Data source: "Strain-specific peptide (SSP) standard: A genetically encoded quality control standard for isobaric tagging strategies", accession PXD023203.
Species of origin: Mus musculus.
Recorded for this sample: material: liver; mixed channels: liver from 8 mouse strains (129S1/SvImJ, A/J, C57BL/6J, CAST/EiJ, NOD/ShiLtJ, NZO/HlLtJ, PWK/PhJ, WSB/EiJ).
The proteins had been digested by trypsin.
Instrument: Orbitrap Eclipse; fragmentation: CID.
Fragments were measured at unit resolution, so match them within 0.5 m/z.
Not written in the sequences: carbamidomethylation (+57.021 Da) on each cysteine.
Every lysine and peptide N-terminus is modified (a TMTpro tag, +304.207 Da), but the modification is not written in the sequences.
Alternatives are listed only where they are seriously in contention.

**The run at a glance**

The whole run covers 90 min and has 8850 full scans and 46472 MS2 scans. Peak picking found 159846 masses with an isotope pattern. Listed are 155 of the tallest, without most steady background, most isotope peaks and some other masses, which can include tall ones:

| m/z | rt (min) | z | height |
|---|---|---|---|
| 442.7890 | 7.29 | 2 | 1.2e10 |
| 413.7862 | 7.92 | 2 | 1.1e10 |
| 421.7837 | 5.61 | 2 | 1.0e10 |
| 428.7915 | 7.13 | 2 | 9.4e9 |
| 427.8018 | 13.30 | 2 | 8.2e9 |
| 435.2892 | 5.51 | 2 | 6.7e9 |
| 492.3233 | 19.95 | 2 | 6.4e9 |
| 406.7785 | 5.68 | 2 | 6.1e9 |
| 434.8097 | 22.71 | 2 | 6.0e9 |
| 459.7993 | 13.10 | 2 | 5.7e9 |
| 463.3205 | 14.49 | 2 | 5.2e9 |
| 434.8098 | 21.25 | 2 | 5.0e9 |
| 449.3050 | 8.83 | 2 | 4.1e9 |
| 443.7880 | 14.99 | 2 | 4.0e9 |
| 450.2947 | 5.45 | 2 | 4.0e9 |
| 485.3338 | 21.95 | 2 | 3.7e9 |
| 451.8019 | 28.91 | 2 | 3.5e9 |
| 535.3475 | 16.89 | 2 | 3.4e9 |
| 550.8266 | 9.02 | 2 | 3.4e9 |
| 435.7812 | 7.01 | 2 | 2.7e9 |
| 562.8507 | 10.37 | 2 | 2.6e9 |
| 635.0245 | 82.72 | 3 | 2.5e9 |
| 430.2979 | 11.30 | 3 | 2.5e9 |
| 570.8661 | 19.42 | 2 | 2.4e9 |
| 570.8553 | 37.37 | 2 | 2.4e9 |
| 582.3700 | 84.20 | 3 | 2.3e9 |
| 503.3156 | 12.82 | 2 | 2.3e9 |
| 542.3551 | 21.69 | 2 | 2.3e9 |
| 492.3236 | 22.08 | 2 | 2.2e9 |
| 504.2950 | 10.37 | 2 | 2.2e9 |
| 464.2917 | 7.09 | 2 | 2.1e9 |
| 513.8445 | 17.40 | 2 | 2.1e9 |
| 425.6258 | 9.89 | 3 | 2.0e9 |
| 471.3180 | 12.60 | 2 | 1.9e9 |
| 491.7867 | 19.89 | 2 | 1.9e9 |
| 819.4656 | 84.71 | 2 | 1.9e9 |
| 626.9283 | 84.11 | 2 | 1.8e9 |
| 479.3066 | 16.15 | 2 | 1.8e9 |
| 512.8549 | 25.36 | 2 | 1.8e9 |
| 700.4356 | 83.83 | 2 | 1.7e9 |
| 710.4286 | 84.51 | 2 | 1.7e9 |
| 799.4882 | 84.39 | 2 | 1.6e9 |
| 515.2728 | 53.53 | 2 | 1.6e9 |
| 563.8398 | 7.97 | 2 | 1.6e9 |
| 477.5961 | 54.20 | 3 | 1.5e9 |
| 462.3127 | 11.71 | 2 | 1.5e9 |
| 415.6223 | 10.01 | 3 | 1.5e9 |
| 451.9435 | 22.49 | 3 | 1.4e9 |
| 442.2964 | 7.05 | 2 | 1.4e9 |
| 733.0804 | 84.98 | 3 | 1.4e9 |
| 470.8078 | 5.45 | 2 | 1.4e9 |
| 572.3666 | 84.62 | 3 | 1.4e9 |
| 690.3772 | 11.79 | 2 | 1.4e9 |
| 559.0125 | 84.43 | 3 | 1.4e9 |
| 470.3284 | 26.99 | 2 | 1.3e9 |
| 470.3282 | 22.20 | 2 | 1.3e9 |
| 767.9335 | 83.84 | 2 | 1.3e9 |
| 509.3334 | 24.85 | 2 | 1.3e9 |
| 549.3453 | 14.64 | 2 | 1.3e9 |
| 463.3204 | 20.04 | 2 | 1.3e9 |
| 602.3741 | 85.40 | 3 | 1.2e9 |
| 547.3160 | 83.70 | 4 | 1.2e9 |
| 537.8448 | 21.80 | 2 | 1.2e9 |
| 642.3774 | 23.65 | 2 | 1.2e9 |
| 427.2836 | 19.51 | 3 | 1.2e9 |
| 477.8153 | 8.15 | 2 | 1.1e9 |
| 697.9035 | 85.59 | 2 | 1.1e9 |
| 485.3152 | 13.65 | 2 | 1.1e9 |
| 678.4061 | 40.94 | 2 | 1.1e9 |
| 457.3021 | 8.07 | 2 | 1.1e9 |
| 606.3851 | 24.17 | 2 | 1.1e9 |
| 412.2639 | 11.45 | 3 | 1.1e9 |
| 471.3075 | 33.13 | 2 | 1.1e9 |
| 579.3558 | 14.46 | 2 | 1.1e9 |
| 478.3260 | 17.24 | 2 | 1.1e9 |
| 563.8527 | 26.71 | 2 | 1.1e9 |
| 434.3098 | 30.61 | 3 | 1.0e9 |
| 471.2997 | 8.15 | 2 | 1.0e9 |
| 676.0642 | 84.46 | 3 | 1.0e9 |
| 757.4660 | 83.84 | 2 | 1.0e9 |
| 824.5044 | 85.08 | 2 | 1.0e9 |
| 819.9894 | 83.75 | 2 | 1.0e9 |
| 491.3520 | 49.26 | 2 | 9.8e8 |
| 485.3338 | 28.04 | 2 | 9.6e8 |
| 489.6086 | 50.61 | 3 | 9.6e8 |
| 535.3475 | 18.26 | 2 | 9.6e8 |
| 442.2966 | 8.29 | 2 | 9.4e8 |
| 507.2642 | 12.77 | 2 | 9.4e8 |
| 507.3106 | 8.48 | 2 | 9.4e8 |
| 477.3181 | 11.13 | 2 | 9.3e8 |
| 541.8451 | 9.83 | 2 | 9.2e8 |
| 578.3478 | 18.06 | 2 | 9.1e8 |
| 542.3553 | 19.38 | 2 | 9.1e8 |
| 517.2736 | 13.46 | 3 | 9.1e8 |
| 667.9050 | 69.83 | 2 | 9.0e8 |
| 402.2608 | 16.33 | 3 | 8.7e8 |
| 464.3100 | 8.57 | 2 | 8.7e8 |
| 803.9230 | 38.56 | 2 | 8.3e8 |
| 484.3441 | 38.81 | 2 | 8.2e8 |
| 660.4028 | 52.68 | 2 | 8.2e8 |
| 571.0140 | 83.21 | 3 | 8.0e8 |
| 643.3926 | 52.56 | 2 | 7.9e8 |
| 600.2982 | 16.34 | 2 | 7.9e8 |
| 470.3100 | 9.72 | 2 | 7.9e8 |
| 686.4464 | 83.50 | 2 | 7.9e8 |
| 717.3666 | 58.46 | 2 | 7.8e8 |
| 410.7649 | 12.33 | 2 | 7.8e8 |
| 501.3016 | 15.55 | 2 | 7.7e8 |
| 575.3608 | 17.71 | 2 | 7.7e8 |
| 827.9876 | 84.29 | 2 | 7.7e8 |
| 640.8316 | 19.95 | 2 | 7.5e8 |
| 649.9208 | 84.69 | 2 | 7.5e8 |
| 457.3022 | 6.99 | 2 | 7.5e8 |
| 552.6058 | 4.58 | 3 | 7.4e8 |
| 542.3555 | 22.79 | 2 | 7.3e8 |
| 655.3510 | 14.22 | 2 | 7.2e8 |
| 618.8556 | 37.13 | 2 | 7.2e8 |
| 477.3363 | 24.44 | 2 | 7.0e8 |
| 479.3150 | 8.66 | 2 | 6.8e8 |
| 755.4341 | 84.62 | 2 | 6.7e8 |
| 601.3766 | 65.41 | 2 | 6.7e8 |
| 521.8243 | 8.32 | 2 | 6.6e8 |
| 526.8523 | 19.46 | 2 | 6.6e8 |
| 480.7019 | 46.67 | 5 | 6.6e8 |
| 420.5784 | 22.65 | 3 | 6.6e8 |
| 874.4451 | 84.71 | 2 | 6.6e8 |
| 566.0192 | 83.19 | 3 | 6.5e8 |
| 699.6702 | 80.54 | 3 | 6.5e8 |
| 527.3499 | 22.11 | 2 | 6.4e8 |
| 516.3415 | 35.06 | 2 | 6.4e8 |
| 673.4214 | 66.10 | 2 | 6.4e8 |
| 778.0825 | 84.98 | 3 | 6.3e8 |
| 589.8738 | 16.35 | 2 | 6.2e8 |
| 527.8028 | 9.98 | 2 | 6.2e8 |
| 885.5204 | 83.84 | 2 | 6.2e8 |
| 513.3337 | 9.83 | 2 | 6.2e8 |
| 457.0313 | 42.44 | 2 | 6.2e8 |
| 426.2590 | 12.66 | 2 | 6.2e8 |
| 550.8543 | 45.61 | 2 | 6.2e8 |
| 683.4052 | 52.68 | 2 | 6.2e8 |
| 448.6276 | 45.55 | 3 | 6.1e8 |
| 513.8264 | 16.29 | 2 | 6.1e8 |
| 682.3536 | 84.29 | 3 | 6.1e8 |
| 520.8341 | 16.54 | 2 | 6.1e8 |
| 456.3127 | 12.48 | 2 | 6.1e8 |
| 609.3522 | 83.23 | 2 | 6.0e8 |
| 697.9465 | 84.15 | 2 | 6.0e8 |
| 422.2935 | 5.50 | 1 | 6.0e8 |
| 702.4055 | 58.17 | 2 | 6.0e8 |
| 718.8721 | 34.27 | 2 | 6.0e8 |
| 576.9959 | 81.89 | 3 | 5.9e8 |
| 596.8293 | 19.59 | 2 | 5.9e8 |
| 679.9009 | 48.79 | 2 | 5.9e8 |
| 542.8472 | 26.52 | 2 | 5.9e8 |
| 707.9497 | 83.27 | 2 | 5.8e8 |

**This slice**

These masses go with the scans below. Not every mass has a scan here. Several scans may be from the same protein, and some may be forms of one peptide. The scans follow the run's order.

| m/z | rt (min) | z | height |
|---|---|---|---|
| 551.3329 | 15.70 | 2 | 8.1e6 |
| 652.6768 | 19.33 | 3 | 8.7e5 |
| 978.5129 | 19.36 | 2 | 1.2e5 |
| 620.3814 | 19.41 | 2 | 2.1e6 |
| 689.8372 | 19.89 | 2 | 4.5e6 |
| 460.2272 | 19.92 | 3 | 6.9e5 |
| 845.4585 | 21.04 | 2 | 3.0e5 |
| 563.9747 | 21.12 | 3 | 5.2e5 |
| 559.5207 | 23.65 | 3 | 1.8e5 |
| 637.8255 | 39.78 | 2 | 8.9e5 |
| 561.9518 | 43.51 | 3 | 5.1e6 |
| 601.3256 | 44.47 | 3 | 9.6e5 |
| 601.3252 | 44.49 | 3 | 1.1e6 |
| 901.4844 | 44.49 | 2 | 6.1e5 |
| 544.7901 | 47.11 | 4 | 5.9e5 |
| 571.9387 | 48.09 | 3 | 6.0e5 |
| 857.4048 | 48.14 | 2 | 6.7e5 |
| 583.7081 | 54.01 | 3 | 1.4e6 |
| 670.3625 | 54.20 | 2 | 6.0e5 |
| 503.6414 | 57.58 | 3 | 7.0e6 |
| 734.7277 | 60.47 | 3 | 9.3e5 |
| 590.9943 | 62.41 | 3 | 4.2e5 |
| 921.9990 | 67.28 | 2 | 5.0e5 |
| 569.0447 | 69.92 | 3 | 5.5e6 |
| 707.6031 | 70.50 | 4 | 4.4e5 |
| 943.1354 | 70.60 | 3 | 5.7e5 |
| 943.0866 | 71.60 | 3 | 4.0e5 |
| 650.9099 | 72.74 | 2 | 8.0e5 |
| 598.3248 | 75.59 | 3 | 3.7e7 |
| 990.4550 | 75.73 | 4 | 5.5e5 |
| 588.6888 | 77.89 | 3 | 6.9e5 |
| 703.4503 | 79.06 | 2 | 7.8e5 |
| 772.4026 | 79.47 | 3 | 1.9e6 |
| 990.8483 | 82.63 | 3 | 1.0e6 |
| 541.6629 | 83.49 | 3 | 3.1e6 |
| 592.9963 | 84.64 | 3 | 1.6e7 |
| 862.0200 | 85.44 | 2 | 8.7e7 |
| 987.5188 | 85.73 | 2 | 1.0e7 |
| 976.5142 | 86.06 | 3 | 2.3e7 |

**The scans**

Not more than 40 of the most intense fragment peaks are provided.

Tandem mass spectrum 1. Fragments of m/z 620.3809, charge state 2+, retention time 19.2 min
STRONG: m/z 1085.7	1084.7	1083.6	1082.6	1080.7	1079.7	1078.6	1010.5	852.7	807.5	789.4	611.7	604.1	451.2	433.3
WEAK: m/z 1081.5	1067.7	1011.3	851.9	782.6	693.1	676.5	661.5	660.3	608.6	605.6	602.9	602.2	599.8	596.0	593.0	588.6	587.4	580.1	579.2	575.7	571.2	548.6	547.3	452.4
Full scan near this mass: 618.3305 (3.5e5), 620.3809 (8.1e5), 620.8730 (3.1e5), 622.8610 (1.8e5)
Candidate: none found

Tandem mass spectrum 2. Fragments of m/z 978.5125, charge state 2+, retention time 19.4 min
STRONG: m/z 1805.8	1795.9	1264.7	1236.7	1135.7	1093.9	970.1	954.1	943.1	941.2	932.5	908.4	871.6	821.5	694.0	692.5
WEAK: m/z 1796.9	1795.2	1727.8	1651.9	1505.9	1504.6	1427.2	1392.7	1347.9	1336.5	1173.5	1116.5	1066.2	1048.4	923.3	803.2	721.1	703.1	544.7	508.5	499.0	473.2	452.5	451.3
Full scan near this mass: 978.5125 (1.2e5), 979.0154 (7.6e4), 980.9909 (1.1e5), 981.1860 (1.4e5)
Candidate: QSVEDNASEPSGK
Probability: 0.99
Interpreted peaks:
y_1 451.3
y_2 508.5
y_4 692.5
y_5 821.5
y_6 908.4
b_7 1048.4
y_8 1093.9
b_8 1135.7
b_9 1264.7
b_12 1505.9

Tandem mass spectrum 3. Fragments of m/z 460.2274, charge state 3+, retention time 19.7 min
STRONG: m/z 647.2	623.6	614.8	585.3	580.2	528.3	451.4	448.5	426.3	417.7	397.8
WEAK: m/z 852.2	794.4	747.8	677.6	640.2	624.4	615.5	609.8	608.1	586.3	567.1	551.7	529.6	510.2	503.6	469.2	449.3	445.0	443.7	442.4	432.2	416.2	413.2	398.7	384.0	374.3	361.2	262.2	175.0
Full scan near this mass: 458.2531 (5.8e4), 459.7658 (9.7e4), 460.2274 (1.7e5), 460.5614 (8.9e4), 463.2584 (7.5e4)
Candidate: GGGGNFGPGPGSN
Probability: 0.90
Interpreted peaks:
y_4 374.3
b_6(2+) 397.8
y_5-H2O 413.2
b_7(2+) 426.3
a_3 448.5
b_9(2+) 503.6
y_6 528.3
b_11(2+) 580.2
y_7 585.3
y_7 13C 586.3
b_12-H2O(2+) 614.8
b_12(2+) 623.6
b_5 647.2
b_6 794.4

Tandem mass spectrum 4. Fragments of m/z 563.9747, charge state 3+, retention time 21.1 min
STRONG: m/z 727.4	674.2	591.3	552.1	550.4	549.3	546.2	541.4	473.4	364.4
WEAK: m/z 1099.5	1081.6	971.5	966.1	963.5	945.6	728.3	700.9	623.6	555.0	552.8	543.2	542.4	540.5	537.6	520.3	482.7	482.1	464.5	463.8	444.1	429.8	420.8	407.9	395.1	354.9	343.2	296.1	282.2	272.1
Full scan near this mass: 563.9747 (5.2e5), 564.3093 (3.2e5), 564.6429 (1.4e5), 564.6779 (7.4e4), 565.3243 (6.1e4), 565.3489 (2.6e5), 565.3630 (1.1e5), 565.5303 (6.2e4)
Candidate: NTAPTSSPSVTAPR
Probability: 0.99
Interpreted peaks:
b_3(2+) 296.1
y_3 343.2
y_7(2+) 364.4
b_5(2+) 395.1
y_8(2+) 407.9
y_4 444.1
b_7-H2O(2+) 473.4
b_7(2+) 482.7
b_2 520.3
y_11-H2O(2+) 541.4
y_11(2+) 550.4
b_3 591.3
b_11(2+) 674.2
b_12-H2O(2+) 700.9
y_7 727.4
y_7 13C 728.3
b_7-H2O 945.6
b_7 963.5
y_11-H2O 1081.6
y_11 1099.5

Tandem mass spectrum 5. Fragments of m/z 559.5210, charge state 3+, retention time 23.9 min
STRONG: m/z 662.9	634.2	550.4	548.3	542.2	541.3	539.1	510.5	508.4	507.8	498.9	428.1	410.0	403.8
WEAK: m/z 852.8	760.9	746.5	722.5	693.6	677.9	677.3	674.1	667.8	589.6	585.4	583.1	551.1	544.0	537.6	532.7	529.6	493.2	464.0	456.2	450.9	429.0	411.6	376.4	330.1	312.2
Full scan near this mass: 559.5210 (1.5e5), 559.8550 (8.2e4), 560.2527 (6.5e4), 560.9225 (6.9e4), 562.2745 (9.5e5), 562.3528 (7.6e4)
Candidate: unknown

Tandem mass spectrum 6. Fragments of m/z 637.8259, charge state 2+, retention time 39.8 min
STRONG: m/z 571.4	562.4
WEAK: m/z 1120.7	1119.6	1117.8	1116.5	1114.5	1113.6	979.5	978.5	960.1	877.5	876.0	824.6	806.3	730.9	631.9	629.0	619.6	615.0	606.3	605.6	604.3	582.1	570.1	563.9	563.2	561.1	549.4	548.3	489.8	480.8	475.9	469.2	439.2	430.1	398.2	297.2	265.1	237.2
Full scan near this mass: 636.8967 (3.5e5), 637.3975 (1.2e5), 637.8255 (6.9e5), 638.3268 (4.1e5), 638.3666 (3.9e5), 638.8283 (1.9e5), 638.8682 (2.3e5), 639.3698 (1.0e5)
Candidate: GLETTATYD
Probability: 0.99
Interpreted peaks:
y_2 297.2
y_3 398.2
y_4 469.2
p-H2O(2+) 629.0
b_5 806.3
b_6 877.5
b_7 978.5
b_7 13C 979.5
a_8 1113.6

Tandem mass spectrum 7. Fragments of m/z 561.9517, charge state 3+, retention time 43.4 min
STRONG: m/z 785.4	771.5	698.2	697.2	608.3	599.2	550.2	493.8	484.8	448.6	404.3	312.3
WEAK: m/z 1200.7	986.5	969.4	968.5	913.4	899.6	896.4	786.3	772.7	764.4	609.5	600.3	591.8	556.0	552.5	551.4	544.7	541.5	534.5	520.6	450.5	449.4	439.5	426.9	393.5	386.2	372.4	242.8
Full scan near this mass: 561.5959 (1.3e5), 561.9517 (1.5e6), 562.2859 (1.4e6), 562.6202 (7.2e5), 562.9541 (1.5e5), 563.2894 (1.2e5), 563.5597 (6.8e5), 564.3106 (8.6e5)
Candidate: VFGYQSVDGDHR
Probability: 0.99
Interpreted peaks:
y_4(2+) 242.8
y_2 312.3
b_4(2+) 386.2
y_7(2+) 393.5
b_1 404.3
b_6-H2O(2+) 484.8
b_6(2+) 493.8
b_7-H2O(2+) 534.5
p-H2O(3+) 556.0
b_8-H2O(2+) 591.8
y_5 599.2
y_5 13C 600.3
b_3 608.3
b_3 13C 609.5
y_6 698.2
b_4 771.5
b_4 13C 772.7
y_7 785.4
y_7 13C 786.3
y_8-NH3 896.4
b_5 899.6
y_8 913.4
b_6-H2O 968.5
b_6-H2O 13C 969.4
b_6 986.5
b_8 1200.7

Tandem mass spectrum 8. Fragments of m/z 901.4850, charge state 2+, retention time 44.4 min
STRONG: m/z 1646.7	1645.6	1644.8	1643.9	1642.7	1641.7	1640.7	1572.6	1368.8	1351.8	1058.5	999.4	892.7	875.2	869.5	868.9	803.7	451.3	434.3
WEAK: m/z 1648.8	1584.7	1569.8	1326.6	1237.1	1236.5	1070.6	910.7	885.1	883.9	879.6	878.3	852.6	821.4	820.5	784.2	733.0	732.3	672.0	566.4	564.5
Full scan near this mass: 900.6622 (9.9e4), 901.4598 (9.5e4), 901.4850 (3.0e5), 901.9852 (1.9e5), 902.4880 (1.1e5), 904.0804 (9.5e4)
Candidate: EQGIASSMQDK
Probability: 0.99
Interpreted peaks:
b_1 434.3
y_1 451.3
y_2 566.4
b_4 732.3
b_5 803.7
p-H2O(2+) 892.7
y_6 999.4
y_7 1070.6
b_9 1236.5
b_10 1351.8
y_10 1368.8

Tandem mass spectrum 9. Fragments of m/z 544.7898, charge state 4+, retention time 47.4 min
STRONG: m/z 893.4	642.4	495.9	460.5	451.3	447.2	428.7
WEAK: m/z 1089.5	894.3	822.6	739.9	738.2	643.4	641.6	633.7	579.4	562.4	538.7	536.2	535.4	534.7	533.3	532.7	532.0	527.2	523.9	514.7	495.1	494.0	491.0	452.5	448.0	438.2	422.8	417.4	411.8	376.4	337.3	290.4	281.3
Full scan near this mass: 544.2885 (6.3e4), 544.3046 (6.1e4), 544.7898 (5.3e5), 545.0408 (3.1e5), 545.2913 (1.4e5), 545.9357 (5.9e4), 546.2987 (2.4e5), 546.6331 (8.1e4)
Candidate: ADTDDAPVPAPAGDQK
Probability: 0.99
Interpreted peaks:
y_2(2+) 290.4
y_5(2+) or b_5(2+) 411.8
b_6(2+) 447.2
y_1 451.3
y_6(2+) 460.5
y_7(2+) or b_7(2+) 495.9
y_8-H2O(2+) 535.4
b_8-H2O(2+) or y_8-NH3(2+) 536.2
y_2-NH3 562.4
y_2 579.4
y_10(2+) 642.4
y_5 822.6
b_6 893.4
b_6 13C 894.3
b_8 1089.5

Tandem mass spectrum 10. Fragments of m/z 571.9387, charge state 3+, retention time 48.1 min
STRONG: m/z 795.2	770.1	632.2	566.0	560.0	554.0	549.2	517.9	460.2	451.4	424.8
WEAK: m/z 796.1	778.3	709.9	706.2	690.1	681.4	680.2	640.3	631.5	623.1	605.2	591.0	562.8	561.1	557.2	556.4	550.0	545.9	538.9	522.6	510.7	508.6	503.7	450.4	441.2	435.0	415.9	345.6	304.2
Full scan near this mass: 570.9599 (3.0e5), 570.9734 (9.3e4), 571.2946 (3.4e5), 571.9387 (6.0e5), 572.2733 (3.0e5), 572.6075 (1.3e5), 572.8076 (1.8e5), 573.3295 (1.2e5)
Candidate: AWQGTADGGMMER
Probability: 0.99
Interpreted peaks:
y_2 304.2
y_3 435.0
b_6-H2O(2+) 451.4
b_6(2+) 460.2
b_7(2+) 517.9
y_5 623.1
b_10(2+) 640.3
y_6 680.2
b_3 690.1
b_12(2+) 770.1
y_7 795.2
y_7 13C 796.1

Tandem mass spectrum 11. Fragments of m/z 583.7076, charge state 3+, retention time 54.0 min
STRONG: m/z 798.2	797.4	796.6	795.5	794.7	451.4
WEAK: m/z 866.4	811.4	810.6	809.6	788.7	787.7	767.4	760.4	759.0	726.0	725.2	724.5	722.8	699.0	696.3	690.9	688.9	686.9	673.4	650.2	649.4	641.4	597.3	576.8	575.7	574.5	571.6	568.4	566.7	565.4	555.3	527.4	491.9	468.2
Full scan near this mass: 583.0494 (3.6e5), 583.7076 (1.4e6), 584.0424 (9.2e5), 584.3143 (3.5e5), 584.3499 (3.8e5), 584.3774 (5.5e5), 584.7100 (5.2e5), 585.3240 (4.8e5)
Candidate: YEVAVKK
Probability: 0.90
Interpreted peaks:
y_1 451.4
b_1 468.2
y_3(2+) 491.9
y_4(2+) 527.4
y_5(2+) 576.8
b_2 597.3
b_6(2+) 650.2
b_3 696.3
b_4 767.4
b_5 866.4

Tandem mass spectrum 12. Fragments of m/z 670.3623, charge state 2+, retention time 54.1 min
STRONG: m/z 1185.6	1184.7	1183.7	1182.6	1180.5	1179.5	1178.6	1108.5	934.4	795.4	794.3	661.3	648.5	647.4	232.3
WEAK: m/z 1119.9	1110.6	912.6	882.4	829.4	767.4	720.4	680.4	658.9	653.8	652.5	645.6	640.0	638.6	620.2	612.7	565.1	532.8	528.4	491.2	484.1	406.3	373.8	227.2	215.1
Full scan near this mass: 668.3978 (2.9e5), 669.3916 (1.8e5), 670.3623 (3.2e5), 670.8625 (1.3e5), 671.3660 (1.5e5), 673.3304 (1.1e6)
Candidate: TTIFS(fo)PEGR
Probability: 0.55
Other contenders: TT(fo)IFSPEGR, probability 0.30
Interpreted peaks (best match):
y_2-NH3 215.1
y_2 232.3
b_1 406.3
b_3 620.2
p-H2O(2+) 661.3
y_6 720.4
b_4 767.4
b_5 882.4
y_8 934.4
b_7 1108.5

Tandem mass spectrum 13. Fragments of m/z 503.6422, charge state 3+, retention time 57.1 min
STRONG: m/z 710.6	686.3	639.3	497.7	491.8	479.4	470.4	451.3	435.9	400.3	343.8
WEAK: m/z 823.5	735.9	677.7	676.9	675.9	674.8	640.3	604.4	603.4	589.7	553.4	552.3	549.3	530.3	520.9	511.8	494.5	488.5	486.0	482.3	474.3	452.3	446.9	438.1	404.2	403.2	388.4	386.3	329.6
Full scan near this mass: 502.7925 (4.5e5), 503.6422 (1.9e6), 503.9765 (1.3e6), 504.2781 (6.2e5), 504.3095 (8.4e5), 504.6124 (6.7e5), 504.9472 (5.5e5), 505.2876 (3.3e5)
Candidate: MIHLASTK
Probability: 0.99
Interpreted peaks:
b_3(2+) 343.8
b_4(2+) 400.3
y_5-H2O(2+) 403.2
b_5(2+) 435.9
y_1 451.3
y_1 13C 452.3
b_6-H2O(2+) 470.4
b_6(2+) 479.4
p-H2O(3+) 497.7
b_7-H2O(2+) 520.9
b_2 549.3
y_2 552.3
y_2 13C 553.4
y_3 639.3
y_3 13C 640.3
b_3 686.3
y_5 823.5

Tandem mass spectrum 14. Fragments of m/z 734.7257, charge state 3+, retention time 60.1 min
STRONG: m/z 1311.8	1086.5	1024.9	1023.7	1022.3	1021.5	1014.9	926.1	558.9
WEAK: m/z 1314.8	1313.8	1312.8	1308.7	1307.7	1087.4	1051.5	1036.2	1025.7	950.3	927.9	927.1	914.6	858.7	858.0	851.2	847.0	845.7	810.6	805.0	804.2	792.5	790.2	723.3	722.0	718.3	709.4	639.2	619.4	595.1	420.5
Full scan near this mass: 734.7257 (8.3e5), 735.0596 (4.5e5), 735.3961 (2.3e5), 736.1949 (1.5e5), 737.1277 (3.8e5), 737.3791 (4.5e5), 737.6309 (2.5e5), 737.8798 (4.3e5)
Candidate: QGELLRDPAQCAAIAER
Probability: 0.99
Interpreted peaks:
b_7(2+) 558.9
b_3 619.4
y_7 790.2
y_14(2+) 792.5
b_5 845.7
b_13(2+) 858.0
b_14(2+) 914.6
b_15(2+) 950.3
b_16(2+) 1014.9
y_10 1086.5
y_10 13C 1087.4

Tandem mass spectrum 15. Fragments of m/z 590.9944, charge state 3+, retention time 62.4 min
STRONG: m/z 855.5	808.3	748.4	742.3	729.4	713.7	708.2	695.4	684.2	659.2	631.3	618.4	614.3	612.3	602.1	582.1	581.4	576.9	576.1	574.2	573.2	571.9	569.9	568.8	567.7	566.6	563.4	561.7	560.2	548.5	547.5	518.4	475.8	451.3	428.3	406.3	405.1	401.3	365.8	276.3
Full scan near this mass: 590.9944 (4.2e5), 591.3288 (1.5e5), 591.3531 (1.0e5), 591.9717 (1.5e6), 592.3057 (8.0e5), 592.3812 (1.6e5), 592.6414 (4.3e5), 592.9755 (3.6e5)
Candidate: TPGVAADLSHIETR
Probability: 0.99
Interpreted peaks:
y_2 276.3
y_3 405.1
y_7(2+) 428.3
y_4 518.4
b_3 560.2
a_4 631.3
b_4 659.2
b_11(2+) 684.2
y_6 742.3
b_12(2+) 748.4
y_7 855.5

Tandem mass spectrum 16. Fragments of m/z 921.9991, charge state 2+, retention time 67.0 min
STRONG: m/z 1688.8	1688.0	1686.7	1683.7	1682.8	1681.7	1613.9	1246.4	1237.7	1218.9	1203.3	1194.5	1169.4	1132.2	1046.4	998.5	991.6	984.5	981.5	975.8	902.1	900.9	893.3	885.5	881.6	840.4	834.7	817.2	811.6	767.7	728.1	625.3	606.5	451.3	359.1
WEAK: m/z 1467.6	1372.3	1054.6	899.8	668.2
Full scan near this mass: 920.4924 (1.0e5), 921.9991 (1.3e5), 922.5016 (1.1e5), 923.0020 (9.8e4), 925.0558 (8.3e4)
Candidate: ATETQGVNLLYSSR
Probability: 0.90
Interpreted peaks:
b_3 606.5
y_5 625.3
b_7 991.6
b_9 1218.9
y_11 1237.7
y_13 1467.6

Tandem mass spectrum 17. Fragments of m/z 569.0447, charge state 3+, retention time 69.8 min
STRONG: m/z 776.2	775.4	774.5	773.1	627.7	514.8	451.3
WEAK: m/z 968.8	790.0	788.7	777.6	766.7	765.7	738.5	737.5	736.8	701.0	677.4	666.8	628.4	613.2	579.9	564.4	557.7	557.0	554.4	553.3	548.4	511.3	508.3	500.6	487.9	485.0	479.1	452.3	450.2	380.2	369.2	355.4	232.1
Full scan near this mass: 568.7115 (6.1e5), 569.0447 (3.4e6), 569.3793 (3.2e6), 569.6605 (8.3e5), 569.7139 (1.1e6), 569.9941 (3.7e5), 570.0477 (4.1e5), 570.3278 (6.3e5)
Candidate: KYGALLK
Probability: 0.98
Interpreted peaks:
b_1(2+) 369.2
y_1 451.3
y_1 13C 452.3
y_6(2+) 485.0
b_4(2+) 514.8
y_2 564.4
b_6(2+) 627.7
y_3 677.4
b_1 737.5
y_6 968.8

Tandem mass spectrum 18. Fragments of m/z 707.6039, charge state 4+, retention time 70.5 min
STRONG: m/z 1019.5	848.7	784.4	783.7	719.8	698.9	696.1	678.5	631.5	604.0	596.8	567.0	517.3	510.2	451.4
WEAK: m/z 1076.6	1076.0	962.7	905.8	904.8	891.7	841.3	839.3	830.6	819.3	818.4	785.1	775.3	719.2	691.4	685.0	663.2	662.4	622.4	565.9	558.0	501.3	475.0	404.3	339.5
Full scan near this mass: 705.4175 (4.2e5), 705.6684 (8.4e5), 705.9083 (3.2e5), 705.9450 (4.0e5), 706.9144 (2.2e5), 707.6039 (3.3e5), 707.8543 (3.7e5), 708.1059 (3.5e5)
Candidate: VISGDQDLEENMDEDRPEK
Probability: 0.99
Interpreted peaks:
b_1 404.3
y_1 451.4
y_5(2+) 475.0
b_2 517.3
b_8(2+) 567.0
y_7(2+) 596.8
b_9-H2O(2+) 622.4
b_9(2+) 631.5
y_8(2+) 662.4
b_10(2+) 696.1
y_9(2+) 719.8
y_10(2+) 783.7
b_12(2+) 818.4
y_11(2+) 848.7
y_13(2+) 962.7
b_7 1019.5
b_16(2+) 1076.0

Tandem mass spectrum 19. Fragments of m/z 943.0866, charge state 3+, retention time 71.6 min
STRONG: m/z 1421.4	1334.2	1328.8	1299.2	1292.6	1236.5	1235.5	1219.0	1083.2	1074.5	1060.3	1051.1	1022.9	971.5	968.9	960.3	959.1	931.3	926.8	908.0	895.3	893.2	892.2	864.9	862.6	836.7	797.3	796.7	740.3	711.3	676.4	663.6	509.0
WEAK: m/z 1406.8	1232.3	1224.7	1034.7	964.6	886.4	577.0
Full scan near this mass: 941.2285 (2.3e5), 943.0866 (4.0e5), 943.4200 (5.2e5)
Candidate: GFGDGYNGYGGGPGGGNFGGS(fo)PGYGGGR
Probability: 0.40
Interpreted peaks:
y_5 or b_2 509.0
y_7 663.6
y_16(2+) 711.3
y_17(2+) 740.3
y_19(2+) 797.3
y_10 892.2
y_10 13C 893.2
b_17(2+) 895.3
b_18(2+) 968.9
b_21(2+) 1083.2
y_27-H2O(2+) 1224.7
b_9 1235.5
b_10 1292.6
b_12 1406.8
y_16 1421.4

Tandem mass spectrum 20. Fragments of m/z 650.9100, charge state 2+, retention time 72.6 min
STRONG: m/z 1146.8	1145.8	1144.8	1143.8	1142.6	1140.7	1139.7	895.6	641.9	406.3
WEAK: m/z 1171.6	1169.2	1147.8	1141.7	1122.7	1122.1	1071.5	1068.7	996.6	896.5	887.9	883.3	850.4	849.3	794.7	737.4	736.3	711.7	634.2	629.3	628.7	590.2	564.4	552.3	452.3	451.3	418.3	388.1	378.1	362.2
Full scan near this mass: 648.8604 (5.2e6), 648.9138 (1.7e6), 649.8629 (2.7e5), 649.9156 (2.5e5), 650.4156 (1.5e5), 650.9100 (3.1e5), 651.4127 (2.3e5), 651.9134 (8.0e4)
Candidate: unknown

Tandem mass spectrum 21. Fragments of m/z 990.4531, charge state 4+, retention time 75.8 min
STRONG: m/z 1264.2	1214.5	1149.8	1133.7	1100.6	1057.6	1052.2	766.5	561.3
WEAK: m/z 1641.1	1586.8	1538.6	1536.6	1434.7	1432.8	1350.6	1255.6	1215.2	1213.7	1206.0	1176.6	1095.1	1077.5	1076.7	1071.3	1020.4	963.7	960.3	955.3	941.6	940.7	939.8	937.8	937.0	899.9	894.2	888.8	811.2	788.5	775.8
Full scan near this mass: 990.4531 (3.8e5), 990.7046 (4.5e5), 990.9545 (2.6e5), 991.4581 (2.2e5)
Candidate: EPEDINADDEVEDTCDNKEDDLGAVEEQR with an M+1 precursor
Probability: 0.30
Interpreted peaks:
y_4 561.3
y_7 788.5
b_16(2+) 1076.7
y_26(3+) 1100.6
b_17(2+) 1133.7
y_17(2+) 1149.8
y_18(2+) 1214.5
b_10 1432.8

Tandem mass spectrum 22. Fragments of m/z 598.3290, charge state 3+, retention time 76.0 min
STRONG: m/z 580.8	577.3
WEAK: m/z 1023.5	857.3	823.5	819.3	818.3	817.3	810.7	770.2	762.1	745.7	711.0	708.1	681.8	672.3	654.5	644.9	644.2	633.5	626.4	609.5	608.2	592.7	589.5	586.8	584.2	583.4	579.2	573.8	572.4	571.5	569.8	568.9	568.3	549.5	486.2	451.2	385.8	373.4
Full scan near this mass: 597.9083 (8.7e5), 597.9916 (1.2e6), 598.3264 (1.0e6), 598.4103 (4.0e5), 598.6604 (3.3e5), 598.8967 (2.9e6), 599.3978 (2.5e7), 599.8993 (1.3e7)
Candidate: VGFTNISHM(ox)LTPR
Probability: 0.99
Interpreted peaks:
y_6(2+) 385.8
y_4 486.2
b_8(2+) 580.8
y_10-H2O(2+) 584.2
b_3 608.2
b_9(2+) 654.5
b_10(2+) 711.0
y_6 770.2
b_5 823.5
y_7 857.3
b_7 1023.5

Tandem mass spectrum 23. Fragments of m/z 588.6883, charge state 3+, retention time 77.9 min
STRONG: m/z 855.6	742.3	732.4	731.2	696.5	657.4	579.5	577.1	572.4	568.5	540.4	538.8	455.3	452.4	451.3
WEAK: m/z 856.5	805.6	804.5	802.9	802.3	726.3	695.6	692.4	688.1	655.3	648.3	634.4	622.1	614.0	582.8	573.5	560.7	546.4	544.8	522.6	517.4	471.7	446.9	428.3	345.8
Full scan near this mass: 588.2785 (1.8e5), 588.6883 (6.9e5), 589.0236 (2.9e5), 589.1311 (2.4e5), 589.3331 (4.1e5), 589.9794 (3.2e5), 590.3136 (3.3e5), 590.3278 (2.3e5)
Candidate: QLPVLSDQQK
Probability: 0.99
Interpreted peaks:
b_5(2+) 428.3
y_1 451.3
y_1 13C 452.4
y_5(2+) 455.3
b_2 546.4
y_2 579.5
p-H2O(3+) 582.8
b_9(2+) 657.4
b_4 742.3
b_5 855.6
b_5 13C 856.5

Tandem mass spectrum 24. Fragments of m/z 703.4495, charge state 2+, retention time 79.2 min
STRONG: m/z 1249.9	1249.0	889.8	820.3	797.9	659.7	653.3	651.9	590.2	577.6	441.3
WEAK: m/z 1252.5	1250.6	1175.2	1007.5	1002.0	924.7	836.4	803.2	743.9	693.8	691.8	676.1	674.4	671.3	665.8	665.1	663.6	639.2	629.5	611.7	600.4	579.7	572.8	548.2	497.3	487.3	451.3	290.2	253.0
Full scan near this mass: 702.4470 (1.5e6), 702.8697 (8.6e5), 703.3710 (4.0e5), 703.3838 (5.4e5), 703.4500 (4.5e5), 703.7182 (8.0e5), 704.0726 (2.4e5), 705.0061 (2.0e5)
Candidate: no peptide assigned

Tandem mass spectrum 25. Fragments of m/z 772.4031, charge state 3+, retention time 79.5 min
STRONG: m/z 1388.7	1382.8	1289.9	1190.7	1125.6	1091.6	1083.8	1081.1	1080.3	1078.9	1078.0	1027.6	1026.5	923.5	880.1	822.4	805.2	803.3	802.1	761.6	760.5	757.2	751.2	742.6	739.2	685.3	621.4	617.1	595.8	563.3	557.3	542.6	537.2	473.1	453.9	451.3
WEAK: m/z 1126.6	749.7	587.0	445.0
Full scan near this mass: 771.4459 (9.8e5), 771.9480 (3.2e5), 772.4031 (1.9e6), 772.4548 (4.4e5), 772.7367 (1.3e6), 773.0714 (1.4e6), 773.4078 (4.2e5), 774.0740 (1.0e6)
Candidate: LEEETGQVVGFHQPGS(fo)IR
Probability: 0.35
Interpreted peaks:
b_5(2+) 453.9
y_5 557.3
y_10(2+) 563.3
b_8(2+) 595.8
y_6 685.3
y_7 822.4
b_13(2+) 880.1
y_9 1026.5
y_9 13C 1027.6
b_7 1091.6
y_10 1125.6
y_10 13C 1126.6
b_8 1190.7

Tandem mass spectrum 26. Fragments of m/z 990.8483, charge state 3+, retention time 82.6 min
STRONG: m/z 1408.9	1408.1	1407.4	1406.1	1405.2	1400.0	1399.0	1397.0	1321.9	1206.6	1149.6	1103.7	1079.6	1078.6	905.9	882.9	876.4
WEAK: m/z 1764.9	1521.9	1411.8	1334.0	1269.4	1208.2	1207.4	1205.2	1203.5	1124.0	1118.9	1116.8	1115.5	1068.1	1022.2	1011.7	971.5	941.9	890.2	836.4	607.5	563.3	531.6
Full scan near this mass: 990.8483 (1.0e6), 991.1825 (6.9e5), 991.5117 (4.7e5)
Candidate: EEGSELEQPFAQATSSVGPDRK
Probability: 0.99
Interpreted peaks:
b_2 563.3
y_2 607.5
b_5 836.4
y_5 876.4
y_14(2+) 882.9
y_16(2+) 1011.7
y_17(2+) 1068.1
b_7 1078.6
y_8 1149.6
b_8 1206.6
b_8 13C 1207.4
y_21(2+) 1269.4
y_10 1321.9
b_11 1521.9
y_14 1764.9

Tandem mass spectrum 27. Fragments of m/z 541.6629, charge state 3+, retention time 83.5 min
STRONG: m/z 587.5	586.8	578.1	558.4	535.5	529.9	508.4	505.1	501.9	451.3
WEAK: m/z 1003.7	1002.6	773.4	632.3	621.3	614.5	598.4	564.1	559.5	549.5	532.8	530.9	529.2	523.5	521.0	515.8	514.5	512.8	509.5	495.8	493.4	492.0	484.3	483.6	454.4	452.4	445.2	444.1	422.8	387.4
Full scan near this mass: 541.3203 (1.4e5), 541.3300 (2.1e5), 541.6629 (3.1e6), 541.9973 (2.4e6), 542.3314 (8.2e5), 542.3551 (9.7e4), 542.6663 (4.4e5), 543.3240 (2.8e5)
Candidate: QINLNDLGK
Probability: 0.99
Interpreted peaks:
b_4(2+) 387.4
y_1 451.3
y_1 13C 452.4
b_6(2+) 501.9
y_2 508.4
y_2 13C 509.5
b_7-H2O(2+) 549.5
b_7(2+) 558.4
b_8-H2O(2+) 578.1
b_8(2+) 586.8
y_3 621.3
a_3 632.3
b_4 773.4
b_6 1002.6
b_6 13C 1003.7

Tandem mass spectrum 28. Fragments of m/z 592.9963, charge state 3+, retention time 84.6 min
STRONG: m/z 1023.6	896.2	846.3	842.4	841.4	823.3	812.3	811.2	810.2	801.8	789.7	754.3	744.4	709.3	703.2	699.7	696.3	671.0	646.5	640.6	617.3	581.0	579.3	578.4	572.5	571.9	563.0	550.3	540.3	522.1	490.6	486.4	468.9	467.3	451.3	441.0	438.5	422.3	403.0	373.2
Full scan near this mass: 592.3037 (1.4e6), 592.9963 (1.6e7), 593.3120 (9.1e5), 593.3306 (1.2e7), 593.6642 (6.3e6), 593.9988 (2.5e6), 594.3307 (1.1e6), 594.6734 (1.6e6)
Relative to scan 22, the neutral mass is about 16.00 Da lighter. The peaks in common include scan 22's b_5, b_7 and b_8(2+). Shifted by that mass, divided by the ion's charge: that scan's b_9(2+) to 646.5, b_10(2+) to 703.2, y_6 to 754.3, y_7 to 841.4.
Candidate: VGFTNISHMLTPR
Probability: 0.99
Interpreted peaks:
y_3 373.2
b_6(2+) 468.9
b_8(2+) 581.0
y_5 617.3
b_9(2+) 646.5
b_10(2+) 703.2
b_4 709.3
y_6 754.3
b_12(2+) 801.8
b_5 823.3
y_7 841.4
b_7 1023.6

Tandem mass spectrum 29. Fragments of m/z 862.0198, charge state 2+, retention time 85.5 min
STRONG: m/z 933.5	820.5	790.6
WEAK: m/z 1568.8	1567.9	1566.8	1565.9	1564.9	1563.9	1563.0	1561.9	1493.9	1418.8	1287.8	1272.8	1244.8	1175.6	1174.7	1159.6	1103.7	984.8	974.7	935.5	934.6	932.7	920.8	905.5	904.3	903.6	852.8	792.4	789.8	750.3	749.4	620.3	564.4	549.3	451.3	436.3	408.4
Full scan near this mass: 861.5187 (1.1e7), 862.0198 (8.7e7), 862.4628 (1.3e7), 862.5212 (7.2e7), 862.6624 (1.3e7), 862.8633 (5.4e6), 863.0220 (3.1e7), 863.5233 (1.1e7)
Candidate: MIAEAIPELK
Probability: 0.99
Interpreted peaks:
a_1 408.4
b_1 436.3
y_1 451.3
b_2 549.3
y_2 564.4
b_3 620.3
b_4 749.4
b_4 13C 750.3
y_4 790.6
a_5 792.4
b_5 820.5
y_5 903.6
a_6 905.5
b_6 933.5
b_6 13C 934.6
y_6 974.7
y_7 1103.7
b_8 1159.6
y_8 1174.7
y_8 13C 1175.6
a_9 1244.8
b_9 1272.8
y_9 1287.8

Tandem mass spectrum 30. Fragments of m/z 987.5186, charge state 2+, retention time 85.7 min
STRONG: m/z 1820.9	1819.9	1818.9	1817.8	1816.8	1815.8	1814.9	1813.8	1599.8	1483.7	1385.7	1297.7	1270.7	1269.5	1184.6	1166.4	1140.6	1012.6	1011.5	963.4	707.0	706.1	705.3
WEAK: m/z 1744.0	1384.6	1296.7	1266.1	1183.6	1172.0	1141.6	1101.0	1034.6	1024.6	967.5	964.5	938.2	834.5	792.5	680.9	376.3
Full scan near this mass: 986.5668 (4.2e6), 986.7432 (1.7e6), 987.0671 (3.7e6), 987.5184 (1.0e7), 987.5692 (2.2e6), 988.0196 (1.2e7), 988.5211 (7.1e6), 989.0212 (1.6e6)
Candidate: ATIDEEGYIWFLGR
Probability: 0.99
Interpreted peaks:
b_1 376.3
b_4 705.3
b_5 834.5
b_6 963.4
b_6 13C 964.5
y_8 1011.5
y_9 1140.6
y_9 13C 1141.6
b_8 1183.6
y_10 1269.5
b_9 1296.7
y_11 1384.6

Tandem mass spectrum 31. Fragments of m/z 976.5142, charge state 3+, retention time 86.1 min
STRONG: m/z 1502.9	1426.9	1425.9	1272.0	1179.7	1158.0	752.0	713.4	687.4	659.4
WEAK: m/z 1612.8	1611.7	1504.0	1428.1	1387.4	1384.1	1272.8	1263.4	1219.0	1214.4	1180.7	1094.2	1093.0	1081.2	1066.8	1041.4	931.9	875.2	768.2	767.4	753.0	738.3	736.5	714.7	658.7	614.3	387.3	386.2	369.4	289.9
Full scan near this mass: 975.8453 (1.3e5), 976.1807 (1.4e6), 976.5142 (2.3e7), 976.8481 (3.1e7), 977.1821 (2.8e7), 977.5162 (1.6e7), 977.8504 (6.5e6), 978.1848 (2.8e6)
Candidate: FLSDWILHGEPPFDLIELDPNR
Probability: 0.90
Interpreted peaks:
y_3 386.2
y_5 614.3
b_9(2+) 687.4
y_12(2+) 713.4
b_10(2+) 752.0
b_4 767.4
y_15(2+) 875.2
y_16(2+) 931.9
b_6 1066.8
y_18(2+) 1081.2
b_16(2+) 1093.0
b_17(2+) 1158.0
b_7 1179.7
b_7 13C 1180.7
b_18(2+) 1214.4
b_19(2+) 1272.0
y_12 1425.9
y_12 13C 1426.9
b_10 1502.9
b_10 13C 1504.0
y_14 1611.7
y_14 13C 1612.8

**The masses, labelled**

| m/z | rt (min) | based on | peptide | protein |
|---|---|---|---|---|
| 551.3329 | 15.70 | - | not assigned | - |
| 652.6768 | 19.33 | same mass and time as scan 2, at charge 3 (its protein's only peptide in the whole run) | QSVEDNASEPSGK | Mocs2 (rests on one peptide) |
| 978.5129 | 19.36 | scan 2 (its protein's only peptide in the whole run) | QSVEDNASEPSGK | Mocs2 (rests on one peptide) |
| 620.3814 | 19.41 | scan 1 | not assigned | - |
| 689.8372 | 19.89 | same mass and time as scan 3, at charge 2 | GGGGNFGPGPGSN | Hnrnpa2b1 |
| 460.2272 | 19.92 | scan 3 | GGGGNFGPGPGSN | Hnrnpa2b1 |
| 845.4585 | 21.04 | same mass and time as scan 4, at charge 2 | NTAPTSSPSVTAPR | Fetub |
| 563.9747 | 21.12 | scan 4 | NTAPTSSPSVTAPR | Fetub |
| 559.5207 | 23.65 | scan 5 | not assigned | - |
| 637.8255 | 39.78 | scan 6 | GLETTATYD | Acox1 |
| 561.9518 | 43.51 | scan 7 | VFGYQSVDGDHR | Cyp8b1 |
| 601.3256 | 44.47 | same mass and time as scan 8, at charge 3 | EQGIASSMQDK | Cyp8b1 |
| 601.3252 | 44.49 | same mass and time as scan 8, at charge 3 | EQGIASSMQDK | Cyp8b1 |
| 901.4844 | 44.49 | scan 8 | EQGIASSMQDK | Cyp8b1 |
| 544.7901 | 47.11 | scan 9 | ADTDDAPVPAPAGDQK | Nucb1 |
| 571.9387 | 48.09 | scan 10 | AWQGTADGGMMER | Safb |
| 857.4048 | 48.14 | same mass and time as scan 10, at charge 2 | AWQGTADGGMMER | Safb |
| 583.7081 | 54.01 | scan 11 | YEVAVKK | Acox1 |
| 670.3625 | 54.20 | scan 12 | TTIFS(fo)PEGR (site uncertain) | Psma4 |
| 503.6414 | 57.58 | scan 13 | MIHLASTK | Cyp8b1 |
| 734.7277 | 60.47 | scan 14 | QGELLRDPAQCAAIAER | Nudcd1 |
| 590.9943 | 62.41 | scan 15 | TPGVAADLSHIETR | Mdh2 |
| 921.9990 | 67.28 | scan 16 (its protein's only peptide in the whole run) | ATETQGVNLLYSSR | C4a (rests on one peptide) |
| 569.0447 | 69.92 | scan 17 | KYGALLK | Dmgdh |
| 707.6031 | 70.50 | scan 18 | VISGDQDLEENMDEDRPEK | Nudcd1 |
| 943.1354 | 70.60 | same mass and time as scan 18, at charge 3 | VISGDQDLEENMDEDRPEK | Nudcd1 |
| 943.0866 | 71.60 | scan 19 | GFGDGYNGYGGGPGGGNFGGS(fo)PGYGGGR (only a guess) | Hnrnpa2b1, if the peptide is right |
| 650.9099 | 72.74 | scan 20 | not assigned | - |
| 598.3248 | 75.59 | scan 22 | VGFTNISHM(ox)LTPR | Dmgdh |
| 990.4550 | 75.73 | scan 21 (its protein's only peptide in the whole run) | EPEDINADDEVEDTCDNKEDDLGAVEEQR with an M+1 precursor (only a guess) | Osbpl11, if the peptide is right (rests on one peptide) |
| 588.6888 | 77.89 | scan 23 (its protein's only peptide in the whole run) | QLPVLSDQQK | Xpot (rests on one peptide) |
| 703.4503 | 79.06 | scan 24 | not assigned | - |
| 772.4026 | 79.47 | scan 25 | LEEETGQVVGFHQPGS(fo)IR (only a guess) | Dmgdh, if the peptide is right |
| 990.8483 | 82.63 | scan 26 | EEGSELEQPFAQATSSVGPDRK | Safb (or a close relative) |
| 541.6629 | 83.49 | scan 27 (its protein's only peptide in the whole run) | QINLNDLGK | Prorsd1 (rests on one peptide) |
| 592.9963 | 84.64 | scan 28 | VGFTNISHMLTPR | Dmgdh |
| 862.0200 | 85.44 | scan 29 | MIAEAIPELK | Mdh2 |
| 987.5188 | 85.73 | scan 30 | ATIDEEGYIWFLGR | Acsm1 |
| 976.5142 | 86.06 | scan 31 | FLSDWILHGEPPFDLIELDPNR | Dmgdh |

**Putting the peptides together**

- Scans 6 and 11: 2 peptides of Peroxisomal acyl-coenzyme A oxidase 1 (Acox1, Q9R0H0). These scans cover residues 60-66 and 149-157 of its 661 residues.
- Scans 7, 8 and 13: 3 peptides of 7-alpha-hydroxycholest-4-en-3-one 12-alpha-hydroxylase (Cyp8b1, O88962). These scans cover residues 109-128 and 263-273 of its 500 residues.
- Scans 10 and 26: 2 peptides of Scaffold attachment factor B1 (Safb, D3YXK2). These scans cover residues 232-253 and 854-866 of its 937 residues. 1 of the peptides could also come from a close relative.
- Scans 14 and 18: 2 peptides of NudC domain-containing protein 1 (Nudcd1, Q6PIP5). These scans cover residues 252-270 and 365-381 of its 582 residues.
- Scans 15 and 29: 2 peptides of Malate dehydrogenase, mitochondrial (Mdh2, P08249). These scans cover residues 61-74 and 315-324 of its 338 residues.
- Scans 17, 22, 28 and 31: 3 peptides of Dimethylglycine dehydrogenase, mitochondrial (Dmgdh, Q9DBT9). These scans cover residues 201-207, 403-424 and 555-567 of its 869 residues. Scan 25 may belong here too.